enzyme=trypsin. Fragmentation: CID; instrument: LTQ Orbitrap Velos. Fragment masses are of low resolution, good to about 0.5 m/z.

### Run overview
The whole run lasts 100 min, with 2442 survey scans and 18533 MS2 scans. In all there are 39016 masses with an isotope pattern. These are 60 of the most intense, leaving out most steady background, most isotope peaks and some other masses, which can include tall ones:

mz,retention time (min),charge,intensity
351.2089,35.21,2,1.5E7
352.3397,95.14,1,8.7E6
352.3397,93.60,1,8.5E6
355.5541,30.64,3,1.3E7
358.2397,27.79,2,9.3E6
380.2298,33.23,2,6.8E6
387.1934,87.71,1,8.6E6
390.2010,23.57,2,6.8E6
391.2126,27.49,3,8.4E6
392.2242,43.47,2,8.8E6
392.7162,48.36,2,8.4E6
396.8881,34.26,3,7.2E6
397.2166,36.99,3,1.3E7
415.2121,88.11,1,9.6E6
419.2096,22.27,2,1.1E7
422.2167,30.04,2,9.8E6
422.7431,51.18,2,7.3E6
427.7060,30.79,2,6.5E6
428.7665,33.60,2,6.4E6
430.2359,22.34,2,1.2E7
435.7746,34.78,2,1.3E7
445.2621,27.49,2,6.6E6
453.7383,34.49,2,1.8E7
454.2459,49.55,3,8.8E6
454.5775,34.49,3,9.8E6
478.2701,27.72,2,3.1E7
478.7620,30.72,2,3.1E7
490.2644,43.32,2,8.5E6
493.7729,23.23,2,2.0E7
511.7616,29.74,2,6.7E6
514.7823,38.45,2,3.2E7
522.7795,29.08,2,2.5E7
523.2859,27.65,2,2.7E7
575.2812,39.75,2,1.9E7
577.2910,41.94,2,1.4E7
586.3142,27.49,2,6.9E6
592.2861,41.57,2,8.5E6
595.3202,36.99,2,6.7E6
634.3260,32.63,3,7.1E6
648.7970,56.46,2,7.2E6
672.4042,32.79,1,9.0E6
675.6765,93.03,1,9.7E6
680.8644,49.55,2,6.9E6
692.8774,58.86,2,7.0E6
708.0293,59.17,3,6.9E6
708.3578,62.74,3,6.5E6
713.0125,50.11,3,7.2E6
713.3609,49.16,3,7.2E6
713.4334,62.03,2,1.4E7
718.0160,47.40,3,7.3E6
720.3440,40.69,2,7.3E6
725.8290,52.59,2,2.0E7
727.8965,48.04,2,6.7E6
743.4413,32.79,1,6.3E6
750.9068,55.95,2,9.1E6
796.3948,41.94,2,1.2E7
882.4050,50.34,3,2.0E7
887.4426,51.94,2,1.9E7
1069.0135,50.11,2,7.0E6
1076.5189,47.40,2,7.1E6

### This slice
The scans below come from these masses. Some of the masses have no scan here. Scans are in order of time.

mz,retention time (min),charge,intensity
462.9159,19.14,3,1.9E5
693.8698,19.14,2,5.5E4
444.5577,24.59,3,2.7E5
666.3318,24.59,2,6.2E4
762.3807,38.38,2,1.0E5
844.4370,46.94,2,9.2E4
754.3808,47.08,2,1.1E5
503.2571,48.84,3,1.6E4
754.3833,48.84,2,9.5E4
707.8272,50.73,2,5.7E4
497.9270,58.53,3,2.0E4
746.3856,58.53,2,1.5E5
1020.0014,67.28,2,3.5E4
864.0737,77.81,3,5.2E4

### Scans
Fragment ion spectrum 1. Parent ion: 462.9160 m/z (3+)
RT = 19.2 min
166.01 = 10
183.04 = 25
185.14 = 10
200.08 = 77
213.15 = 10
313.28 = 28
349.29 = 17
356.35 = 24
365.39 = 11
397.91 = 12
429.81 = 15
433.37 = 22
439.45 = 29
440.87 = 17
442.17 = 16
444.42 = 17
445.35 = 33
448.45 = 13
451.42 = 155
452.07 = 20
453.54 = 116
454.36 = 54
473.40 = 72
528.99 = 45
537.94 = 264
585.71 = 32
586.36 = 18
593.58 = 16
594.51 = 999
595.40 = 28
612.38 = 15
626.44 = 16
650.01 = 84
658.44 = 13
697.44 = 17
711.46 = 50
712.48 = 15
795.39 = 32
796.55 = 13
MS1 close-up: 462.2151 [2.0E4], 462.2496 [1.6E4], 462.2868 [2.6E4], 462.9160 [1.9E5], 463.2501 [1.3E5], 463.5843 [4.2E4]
ID: AQIESEKQNAIR [98%]
Peaks accounted for: 537.94 y9++; 594.51 y10++; 439.45 y11+++; 200.08 b2; 313.28 b3; 183.04 b2-NH3

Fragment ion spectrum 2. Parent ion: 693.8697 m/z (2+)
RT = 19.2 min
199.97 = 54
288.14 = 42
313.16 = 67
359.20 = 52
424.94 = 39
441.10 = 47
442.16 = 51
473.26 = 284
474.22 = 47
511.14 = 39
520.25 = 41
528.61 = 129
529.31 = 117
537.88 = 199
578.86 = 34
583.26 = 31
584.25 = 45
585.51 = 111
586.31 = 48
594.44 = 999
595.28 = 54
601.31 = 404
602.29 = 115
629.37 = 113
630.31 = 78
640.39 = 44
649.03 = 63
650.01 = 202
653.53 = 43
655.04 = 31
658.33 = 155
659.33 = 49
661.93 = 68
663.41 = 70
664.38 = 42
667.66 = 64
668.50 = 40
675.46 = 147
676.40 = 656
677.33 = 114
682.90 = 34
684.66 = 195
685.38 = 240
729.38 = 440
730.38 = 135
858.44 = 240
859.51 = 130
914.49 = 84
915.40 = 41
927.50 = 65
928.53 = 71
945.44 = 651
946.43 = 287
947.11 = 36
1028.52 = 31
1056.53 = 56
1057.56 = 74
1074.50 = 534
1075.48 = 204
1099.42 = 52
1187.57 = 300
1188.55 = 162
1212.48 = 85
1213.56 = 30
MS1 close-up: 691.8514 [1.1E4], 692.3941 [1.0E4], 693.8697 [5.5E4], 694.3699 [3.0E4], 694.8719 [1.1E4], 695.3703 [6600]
The same neutral mass as scan 1, in a different charge state and at about the same time. The peaks in common include that scan's b2, b3, y9++ and y10++.
ID: AQIESEKQNAIR [99%]
Peaks accounted for: 288.14 y2; 359.20 y3; 473.26 y4; 601.31 y5; 729.38 y6; 858.44 y7; 945.44 y8; 1074.50 y9; 537.88 y9++; 1187.57 y10; 594.44 y10++; 199.97 b2; 313.16 b3; 442.16 b4; 529.31 b5; 914.49 b8; 1028.52 b9; 1099.42 b10; 1212.48 b11; 583.26 y5-H2O; 584.25 y5-NH3; 927.50 y8-H2O; 928.53 y8-NH3; 1056.53 y9-H2O; 1057.56 y9-NH3; 585.51 y10-H2O++; 511.14 b5-H2O; 640.39 b6-H2O; 658.33 b6 or y11++; 684.66 p-H2O++; 474.22 y4 M+1; 602.29 y5 M+1; 730.38 y6 M+1; 859.51 y7 M+1; 915.40 b8 M+1; 946.43 y8 M+1; 1075.48 y9 M+1; 1188.55 y10 M+1; 1213.56 b11 M+1

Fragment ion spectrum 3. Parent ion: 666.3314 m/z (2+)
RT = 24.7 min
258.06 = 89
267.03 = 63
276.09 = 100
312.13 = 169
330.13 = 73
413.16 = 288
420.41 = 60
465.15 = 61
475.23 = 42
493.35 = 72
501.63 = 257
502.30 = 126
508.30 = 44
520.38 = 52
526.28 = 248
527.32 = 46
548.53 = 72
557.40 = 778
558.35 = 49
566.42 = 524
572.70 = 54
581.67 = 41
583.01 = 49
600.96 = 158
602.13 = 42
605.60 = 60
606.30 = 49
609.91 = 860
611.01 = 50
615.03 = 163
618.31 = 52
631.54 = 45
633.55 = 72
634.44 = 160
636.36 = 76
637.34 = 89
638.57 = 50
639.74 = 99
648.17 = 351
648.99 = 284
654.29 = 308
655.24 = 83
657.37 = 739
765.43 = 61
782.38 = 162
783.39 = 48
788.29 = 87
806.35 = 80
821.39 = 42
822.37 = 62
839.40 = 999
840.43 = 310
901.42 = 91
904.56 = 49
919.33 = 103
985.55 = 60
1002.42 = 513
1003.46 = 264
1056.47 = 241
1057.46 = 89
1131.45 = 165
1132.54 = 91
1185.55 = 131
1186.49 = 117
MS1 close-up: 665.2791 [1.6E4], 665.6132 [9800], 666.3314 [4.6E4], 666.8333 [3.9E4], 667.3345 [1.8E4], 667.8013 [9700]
ID: LSEYGQQLHEK [99%]
Peaks accounted for: 276.09 y2; 413.16 y3; 526.28 y4; 654.29 y5; 782.38 y6; 839.40 y7; 420.41 y7++; 1002.42 y8; 501.63 y8++; 1131.45 y9; 566.42 y9++; 609.91 y10++; 330.13 b3; 806.35 b7; 919.33 b8; 1056.47 b9; 1185.55 b10; 258.06 y2-H2O; 508.30 y4-H2O; 636.36 y5-H2O; 637.34 y5-NH3; 765.43 y6-NH3; 821.39 y7-H2O; 822.37 y7-NH3; 557.40 y9-H2O++; 600.96 y10-H2O++; 312.13 b3-H2O; 475.23 b4-H2O; 788.29 b7-H2O; 901.42 b8-H2O; 465.15 a4; 657.37 p-H2O++; 527.32 y4 M+1; 655.24 y5 M+1; 783.39 y6 M+1; 840.43 y7 M+1; 1003.46 y8 M+1; 1057.46 b9 M+1; 1132.54 y9 M+1; 1186.49 b10 M+1

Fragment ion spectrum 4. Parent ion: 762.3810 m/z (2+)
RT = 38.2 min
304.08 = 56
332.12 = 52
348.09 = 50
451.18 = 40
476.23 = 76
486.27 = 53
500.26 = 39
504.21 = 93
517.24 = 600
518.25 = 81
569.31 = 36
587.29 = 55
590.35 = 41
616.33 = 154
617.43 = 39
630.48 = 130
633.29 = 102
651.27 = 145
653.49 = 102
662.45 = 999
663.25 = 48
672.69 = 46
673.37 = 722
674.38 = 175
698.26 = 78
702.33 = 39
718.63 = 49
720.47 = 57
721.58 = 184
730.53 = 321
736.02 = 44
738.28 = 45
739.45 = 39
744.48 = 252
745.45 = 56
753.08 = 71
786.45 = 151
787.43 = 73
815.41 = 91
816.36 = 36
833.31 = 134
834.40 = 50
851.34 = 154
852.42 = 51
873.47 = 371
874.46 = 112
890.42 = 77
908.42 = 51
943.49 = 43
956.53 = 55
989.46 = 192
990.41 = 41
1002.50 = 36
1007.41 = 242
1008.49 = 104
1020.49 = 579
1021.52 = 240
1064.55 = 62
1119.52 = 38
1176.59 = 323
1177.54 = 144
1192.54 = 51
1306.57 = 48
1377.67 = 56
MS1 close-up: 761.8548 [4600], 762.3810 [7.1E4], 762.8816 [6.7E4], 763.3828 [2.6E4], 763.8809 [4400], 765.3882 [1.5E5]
ID: SIM[+15.9949]GVM[+15.9949]SLGVGQNAK [99%]
Peaks accounted for: 332.12 y3; 517.24 y5; 616.33 y6; 673.37 y7; 786.45 y8; 873.47 y9; 1020.49 y10; 1119.52 y11; 1176.59 y12; 662.45 y13++; 348.09 b3; 504.21 b5; 651.27 b6; 738.28 b7; 851.34 b8; 908.42 b9; 1007.41 b10; 1064.55 b11; 1192.54 b12; 1377.67 b14; 500.26 y5-NH3; 1002.50 y10-H2O; 653.49 y13-H2O++; 486.27 b5-H2O; 633.29 b6-H2O; 833.31 b8-H2O; 890.42 b9-H2O; 989.46 b10-H2O; 476.23 a5; 518.25 y5 M+1; 617.43 y6 M+1; 674.38 y7 M+1; 787.43 y8 M+1; 852.42 b8 M+1; 874.46 y9 M+1; 990.41 b10-H2O M+1; 1008.49 b10 M+1; 1021.52 y10 M+1; 1177.54 y12 M+1

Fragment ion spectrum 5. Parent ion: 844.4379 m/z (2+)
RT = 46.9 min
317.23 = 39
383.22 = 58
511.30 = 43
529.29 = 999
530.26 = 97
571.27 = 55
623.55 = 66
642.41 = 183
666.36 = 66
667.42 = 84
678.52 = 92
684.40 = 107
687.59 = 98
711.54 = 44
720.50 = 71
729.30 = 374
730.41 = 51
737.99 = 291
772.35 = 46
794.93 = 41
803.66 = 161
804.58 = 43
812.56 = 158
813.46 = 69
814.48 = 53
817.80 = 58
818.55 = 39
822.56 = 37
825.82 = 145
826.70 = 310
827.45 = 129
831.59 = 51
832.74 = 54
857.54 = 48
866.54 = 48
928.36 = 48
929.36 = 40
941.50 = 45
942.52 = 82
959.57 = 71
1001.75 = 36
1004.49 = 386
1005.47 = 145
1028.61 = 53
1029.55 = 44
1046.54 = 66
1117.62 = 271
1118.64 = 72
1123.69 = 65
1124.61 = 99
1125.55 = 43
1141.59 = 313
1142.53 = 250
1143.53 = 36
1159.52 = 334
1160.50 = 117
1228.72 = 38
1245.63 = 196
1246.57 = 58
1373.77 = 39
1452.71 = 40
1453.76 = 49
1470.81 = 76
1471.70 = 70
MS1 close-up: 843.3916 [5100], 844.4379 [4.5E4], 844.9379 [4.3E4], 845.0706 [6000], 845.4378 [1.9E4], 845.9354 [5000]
ID: VNTQQIM[+15.9949]QSLPDVAK [99%]
Peaks accounted for: 317.23 y3; 529.29 y5; 642.41 y6; 729.30 y7; 857.54 y8; 1004.49 y9; 1117.62 y10; 1245.63 y11; 623.55 y11++; 1373.77 y12; 687.59 y12++; 737.99 y13++; 794.93 y14++; 571.27 b5; 684.40 b6; 959.57 b8; 1046.54 b9; 1159.52 b10; 1470.81 b13; 511.30 y5-H2O; 711.54 y7-H2O; 678.52 y12-H2O++; 666.36 b6-H2O; 667.42 b6-NH3; 941.50 b8-H2O; 942.52 b8-NH3; 1028.61 b9-H2O; 1141.59 b10-H2O; 1452.71 b13-H2O; 1453.76 b13-NH3; 530.26 y5 M+1; 730.41 y7 M+1; 1005.47 y9 M+1; 1118.64 y10 M+1; 1160.50 b10 M+1; 1246.57 y11 M+1; 1471.70 b13 M+1

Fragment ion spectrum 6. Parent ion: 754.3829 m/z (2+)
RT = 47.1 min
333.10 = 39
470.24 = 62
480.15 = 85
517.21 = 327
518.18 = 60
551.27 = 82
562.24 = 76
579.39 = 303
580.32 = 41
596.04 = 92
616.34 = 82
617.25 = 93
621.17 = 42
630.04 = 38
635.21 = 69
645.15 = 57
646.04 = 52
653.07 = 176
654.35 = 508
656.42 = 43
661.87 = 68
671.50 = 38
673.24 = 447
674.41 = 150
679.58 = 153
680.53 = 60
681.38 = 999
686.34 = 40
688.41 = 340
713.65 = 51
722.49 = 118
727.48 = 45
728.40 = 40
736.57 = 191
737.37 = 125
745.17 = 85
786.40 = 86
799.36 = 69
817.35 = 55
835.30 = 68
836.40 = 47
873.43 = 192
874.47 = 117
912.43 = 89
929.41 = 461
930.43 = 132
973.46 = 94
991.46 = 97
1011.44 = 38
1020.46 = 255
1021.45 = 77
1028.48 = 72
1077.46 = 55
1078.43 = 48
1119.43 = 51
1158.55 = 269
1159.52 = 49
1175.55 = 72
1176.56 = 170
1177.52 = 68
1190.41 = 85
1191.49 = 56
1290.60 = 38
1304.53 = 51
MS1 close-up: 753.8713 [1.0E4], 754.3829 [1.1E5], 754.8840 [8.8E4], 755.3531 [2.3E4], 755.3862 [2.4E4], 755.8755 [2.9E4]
Against scan 4, this peptide measures about 16.00 Da lighter. The peaks in common include scan 4's y5, y6, y7, y8, y9 and y10. Shifted by that mass, divided by the ion's charge: scan 4's b6 to 635.21, b8 to 835.30, b10 to 991.46, y13++ to 654.35.
ID: SIMGVM[+15.9949]SLGVGQNAK [99%]
Peaks accounted for: 517.21 y5; 616.34 y6; 673.24 y7; 786.40 y8; 873.43 y9; 1020.46 y10; 654.35 y13++; 635.21 b6; 835.30 b8; 991.46 b10; 551.27 y11-H2O++; 470.24 b5-H2O; 617.25 b6-H2O; 817.35 b8-H2O; 973.46 b10-H2O; 1158.55 b12-H2O or y12-H2O; 1176.56 y12 or b12; 745.17 p-H2O++; 518.18 y5 M+1; 674.41 y7 M+1; 836.40 b8 M+1; 874.47 y9 M+1; 1021.45 y10 M+1

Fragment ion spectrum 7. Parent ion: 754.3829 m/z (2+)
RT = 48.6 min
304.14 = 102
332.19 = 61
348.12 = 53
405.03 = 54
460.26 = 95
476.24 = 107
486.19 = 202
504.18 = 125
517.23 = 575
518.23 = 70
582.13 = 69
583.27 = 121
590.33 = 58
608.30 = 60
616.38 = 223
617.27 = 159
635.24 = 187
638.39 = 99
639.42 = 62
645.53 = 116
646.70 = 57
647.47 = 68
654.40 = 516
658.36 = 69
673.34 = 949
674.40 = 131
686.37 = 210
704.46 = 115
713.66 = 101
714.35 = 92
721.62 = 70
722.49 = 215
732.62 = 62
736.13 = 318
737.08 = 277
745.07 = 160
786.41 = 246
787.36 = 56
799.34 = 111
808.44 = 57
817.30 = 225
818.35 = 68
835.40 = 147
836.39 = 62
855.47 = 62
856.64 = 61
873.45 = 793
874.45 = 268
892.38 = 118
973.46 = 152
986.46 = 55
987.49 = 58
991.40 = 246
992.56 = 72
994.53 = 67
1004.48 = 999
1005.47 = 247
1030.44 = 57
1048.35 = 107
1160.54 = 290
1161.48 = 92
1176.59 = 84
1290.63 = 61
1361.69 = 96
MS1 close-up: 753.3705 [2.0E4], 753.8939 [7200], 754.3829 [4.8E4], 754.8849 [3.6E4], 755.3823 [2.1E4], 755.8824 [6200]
Same precursor as scan 6. A modification may sit on another residue here, which would move the fragments between the two sites. Recurring here: scan 6's b8, b10, y5, y6, y7, y8, y9 and y13++.
ID: SIM[+15.9949]GVMSLGVGQNAK [99%]
Peaks accounted for: 332.19 y3; 460.26 y4; 517.23 y5; 616.38 y6; 673.34 y7; 786.41 y8; 873.45 y9; 1004.48 y10; 1160.54 y12; 654.40 y13++; 348.12 b3; 405.03 b4; 504.18 b5; 635.24 b6; 835.40 b8; 892.38 b9; 991.40 b10; 1048.35 b11; 1176.59 b12; 1361.69 b14; 855.47 y9-H2O; 986.46 y10-H2O; 987.49 y10-NH3; 486.19 b5-H2O; 817.30 b8-H2O; 973.46 b10-H2O; 1030.44 b11-H2O; 476.24 a5; 518.23 y5 M+1; 674.40 y7 M+1; 787.36 y8 M+1; 836.39 b8 M+1; 874.45 y9 M+1; 992.56 b10 M+1; 1005.47 y10 M+1; 1161.48 y12 M+1

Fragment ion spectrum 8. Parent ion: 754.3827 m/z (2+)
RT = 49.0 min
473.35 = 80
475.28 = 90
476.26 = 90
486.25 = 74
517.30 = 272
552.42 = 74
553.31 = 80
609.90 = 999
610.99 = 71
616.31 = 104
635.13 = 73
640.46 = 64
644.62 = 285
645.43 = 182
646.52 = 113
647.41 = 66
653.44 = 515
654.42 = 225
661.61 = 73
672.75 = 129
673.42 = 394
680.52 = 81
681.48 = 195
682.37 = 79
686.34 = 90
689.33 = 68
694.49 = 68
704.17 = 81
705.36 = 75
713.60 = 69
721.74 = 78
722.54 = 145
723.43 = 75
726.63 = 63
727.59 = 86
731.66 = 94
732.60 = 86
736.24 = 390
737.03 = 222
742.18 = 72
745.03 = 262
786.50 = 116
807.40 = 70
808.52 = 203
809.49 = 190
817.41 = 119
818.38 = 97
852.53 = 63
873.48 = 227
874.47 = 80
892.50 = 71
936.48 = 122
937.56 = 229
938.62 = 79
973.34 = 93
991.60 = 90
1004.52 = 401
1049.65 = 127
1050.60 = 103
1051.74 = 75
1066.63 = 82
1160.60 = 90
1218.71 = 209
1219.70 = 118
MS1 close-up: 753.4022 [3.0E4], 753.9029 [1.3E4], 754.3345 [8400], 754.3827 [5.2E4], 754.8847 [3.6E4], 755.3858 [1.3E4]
Same precursor as scan 6, but 2 min later. A modification may sit on another residue here, which would move the fragments between the two sites. Shared peaks include that scan's b10, y5, y6, y7, y8 and y9.
ID: SIM[+15.9949]GVMSLGVGQNAK [99%]
Peaks accounted for: 517.30 y5; 616.31 y6; 673.42 y7; 786.50 y8; 873.48 y9; 1004.52 y10; 552.42 y11++; 1160.60 y12; 892.50 b9; 991.60 b10; 486.25 b5-H2O; 817.41 b8-H2O; 476.26 a5; 807.40 a8

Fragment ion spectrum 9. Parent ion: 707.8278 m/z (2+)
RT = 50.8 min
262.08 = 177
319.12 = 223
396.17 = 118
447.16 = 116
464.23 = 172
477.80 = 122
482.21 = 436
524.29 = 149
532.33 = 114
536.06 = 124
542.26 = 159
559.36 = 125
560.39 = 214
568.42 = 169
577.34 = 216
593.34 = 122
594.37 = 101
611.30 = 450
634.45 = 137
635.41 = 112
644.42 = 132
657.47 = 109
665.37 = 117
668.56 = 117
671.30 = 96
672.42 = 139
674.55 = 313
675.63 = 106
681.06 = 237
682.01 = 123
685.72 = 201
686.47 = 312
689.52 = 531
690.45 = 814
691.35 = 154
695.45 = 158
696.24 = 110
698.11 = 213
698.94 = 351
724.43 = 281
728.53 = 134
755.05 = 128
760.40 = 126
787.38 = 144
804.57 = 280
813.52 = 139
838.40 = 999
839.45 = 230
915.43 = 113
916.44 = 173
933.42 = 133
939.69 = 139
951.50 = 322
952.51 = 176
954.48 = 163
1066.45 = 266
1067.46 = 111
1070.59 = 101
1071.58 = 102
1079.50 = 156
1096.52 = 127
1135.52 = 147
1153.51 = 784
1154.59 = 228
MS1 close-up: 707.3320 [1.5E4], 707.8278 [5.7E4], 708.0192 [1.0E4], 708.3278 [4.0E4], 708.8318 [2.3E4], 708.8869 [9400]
ID: FNSDINLEYN[+0.9840]GK [95%]
Peaks accounted for: 319.12 y3; 482.21 y4; 611.30 y5; 724.43 y6; 838.40 y7; 951.50 y8; 1066.45 y9; 1153.51 y10; 634.45 y11++; 262.08 b2; 464.23 b4; 933.42 b8; 1096.52 b9; 1135.52 y10-H2O; 447.16 b4-NH3; 559.36 b5-H2O; 787.38 b7-NH3; 915.43 b8-H2O; 916.44 b8-NH3; 1079.50 b9-NH3; 577.34 b5 or y10++; 698.94 p-H2O++; 839.45 y7 M+1; 952.51 y8 M+1; 1067.46 y9 M+1; 1154.59 y10 M+1

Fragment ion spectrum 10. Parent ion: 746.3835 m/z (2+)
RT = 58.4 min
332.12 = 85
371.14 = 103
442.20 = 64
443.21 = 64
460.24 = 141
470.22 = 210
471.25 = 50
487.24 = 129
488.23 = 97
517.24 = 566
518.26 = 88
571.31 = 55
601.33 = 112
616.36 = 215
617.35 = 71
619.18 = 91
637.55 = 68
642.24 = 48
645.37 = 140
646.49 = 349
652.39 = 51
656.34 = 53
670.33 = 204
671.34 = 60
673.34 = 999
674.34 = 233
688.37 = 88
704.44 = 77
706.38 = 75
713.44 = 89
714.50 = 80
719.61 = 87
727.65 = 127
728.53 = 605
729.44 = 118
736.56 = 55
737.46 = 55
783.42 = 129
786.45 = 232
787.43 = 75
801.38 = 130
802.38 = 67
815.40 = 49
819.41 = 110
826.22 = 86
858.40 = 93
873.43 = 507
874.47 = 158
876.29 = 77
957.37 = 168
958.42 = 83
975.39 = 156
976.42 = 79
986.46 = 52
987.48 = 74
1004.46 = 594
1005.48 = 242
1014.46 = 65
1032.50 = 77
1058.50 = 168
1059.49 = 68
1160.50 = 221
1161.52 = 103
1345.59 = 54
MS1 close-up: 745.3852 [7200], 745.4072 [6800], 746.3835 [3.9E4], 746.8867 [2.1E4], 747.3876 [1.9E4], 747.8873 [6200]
Relative to scan 8, the neutral mass is about 16.00 Da lighter. Recurring here: that scan's y5, y6, y7, y8, y9 and y10. Shifted by that mass: scan 8's b9 to 876.29, b10 to 975.39.
ID: SIMGVMSLGVGQNAK [99%]
Peaks accounted for: 460.24 y4; 517.24 y5; 616.36 y6; 673.34 y7; 786.45 y8; 873.43 y9; 1004.46 y10; 646.49 y13++; 488.23 b5; 619.18 b6; 706.38 b7; 819.41 b8; 876.29 b9; 975.39 b10; 1032.50 b11; 1345.59 b14; 442.20 y4-H2O; 443.21 y4-NH3; 656.34 y7-NH3; 986.46 y10-H2O; 987.48 y10-NH3; 371.14 b4-H2O; 470.22 b5-H2O; 601.33 b6-H2O; 688.37 b7-H2O; 801.38 b8-H2O; 858.40 b9-H2O; 957.37 b10-H2O; 1014.46 b11-H2O; 332.12 y3 or b3; 1160.50 b12 or y12; 471.25 b5-H2O M+1; 518.26 y5 M+1; 617.35 y6 M+1; 674.34 y7 M+1; 787.43 y8 M+1; 874.47 y9 M+1; 958.42 b10-H2O M+1; 976.42 b10 M+1; 1005.48 y10 M+1

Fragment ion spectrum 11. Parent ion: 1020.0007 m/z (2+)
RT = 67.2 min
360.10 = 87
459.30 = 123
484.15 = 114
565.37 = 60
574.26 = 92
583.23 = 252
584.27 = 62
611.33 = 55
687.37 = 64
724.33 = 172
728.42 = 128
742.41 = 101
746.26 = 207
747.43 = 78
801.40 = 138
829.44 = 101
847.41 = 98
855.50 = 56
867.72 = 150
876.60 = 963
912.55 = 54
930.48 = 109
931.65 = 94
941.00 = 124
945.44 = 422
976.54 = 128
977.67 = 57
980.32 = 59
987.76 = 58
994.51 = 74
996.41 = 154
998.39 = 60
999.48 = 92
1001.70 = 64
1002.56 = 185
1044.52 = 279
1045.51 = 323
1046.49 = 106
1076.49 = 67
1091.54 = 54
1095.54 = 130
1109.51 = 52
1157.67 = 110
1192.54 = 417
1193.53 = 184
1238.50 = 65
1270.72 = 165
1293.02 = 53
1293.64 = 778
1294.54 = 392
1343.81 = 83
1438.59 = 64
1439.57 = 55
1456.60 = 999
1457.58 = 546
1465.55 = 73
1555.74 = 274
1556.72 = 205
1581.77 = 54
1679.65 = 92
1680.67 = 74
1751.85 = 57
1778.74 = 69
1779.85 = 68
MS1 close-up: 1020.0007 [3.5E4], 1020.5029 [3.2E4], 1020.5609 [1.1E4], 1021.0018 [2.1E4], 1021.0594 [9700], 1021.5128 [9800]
ID: TGEPVVYTFDENLDVVNK [99%]
Peaks accounted for: 360.10 y3; 459.30 y4; 574.26 y5; 687.37 y6; 801.40 y7; 930.48 y8; 1045.51 y9; 1192.54 y10; 1293.64 y11; 1456.60 y12; 1555.74 y13; 1751.85 y15; 876.60 y15++; 941.00 y16++; 484.15 b5; 583.23 b6; 746.26 b7; 847.41 b8; 994.51 b9; 1109.51 b10; 1238.50 b11; 1465.55 b13; 1679.65 b15; 1778.74 b16; 912.55 y8-H2O; 1438.59 y12-H2O; 565.37 b6-H2O; 728.42 b7-H2O; 829.44 b8-H2O; 976.54 b9-H2O; 1091.54 b10-H2O; 584.27 b6 M+1; 747.43 b7 M+1; 977.67 b9-H2O M+1; 1046.49 y9 M+1; 1193.53 y10 M+1; 1294.54 y11 M+1; 1457.58 y12 M+1; 1556.72 y13 M+1; 1680.67 b15 M+1; 1779.85 b16 M+1

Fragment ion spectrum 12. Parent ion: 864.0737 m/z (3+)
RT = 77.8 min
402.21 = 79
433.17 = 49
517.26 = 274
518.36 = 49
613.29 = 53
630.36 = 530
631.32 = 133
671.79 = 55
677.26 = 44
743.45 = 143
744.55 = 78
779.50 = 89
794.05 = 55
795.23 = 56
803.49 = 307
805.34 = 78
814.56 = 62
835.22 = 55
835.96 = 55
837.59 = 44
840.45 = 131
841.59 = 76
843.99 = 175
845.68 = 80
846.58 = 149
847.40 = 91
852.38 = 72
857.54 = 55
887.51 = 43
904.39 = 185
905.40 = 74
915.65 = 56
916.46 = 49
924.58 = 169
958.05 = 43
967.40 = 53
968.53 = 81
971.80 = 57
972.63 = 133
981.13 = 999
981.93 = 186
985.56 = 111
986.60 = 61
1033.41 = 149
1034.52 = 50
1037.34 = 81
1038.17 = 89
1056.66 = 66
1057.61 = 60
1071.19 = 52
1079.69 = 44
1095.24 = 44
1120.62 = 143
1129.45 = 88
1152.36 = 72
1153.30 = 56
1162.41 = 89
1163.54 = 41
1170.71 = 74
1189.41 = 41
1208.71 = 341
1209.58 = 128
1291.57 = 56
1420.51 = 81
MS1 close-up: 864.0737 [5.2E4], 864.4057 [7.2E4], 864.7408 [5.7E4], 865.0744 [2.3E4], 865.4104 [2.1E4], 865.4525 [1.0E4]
ID: WFVDEQVEEEENAQNIIDNLR [99%]
Peaks accounted for: 402.21 y3; 517.26 y4; 630.36 y5; 743.45 y6; 857.54 y7; 985.56 y8; 1056.66 y9; 1170.71 y10; 779.50 y13++; 843.99 y14++; 1079.69 y18++; 1129.45 y19++; 433.17 b3; 677.26 b5; 805.34 b6; 904.39 b7; 1033.41 b8; 1162.41 b9; 1291.57 b10; 1420.51 b11; 803.49 b13++; 924.58 b15++; 981.13 b16++; 1037.34 b17++; 1208.71 b20++; 613.29 y5-NH3; 840.45 y7-NH3; 968.53 y8-NH3; 518.36 y4 M+1; 631.32 y5 M+1; 744.55 y6 M+1; 841.59 y7-NH3 M+1; 905.40 b7 M+1; 986.60 y8 M+1; 1034.52 b8 M+1; 1163.54 b9 M+1

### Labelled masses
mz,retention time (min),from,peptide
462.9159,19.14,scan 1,AQIESEKQNAIR
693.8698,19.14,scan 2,AQIESEKQNAIR
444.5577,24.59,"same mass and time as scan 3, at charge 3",LSEYGQQLHEK
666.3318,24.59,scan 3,LSEYGQQLHEK
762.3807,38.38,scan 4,SIM[+15.9949]GVM[+15.9949]SLGVGQNAK
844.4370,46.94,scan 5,VNTQQIM[+15.9949]QSLPDVAK
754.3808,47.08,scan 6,SIMGVM[+15.9949]SLGVGQNAK
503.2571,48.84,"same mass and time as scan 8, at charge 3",SIM[+15.9949]GVMSLGVGQNAK
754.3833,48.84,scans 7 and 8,SIM[+15.9949]GVMSLGVGQNAK
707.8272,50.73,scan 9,FNSDINLEYN[+0.9840]GK
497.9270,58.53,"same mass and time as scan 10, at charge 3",SIMGVMSLGVGQNAK
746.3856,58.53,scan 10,SIMGVMSLGVGQNAK
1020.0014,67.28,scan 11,TGEPVVYTFDENLDVVNK
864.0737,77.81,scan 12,WFVDEQVEEEENAQNIIDNLR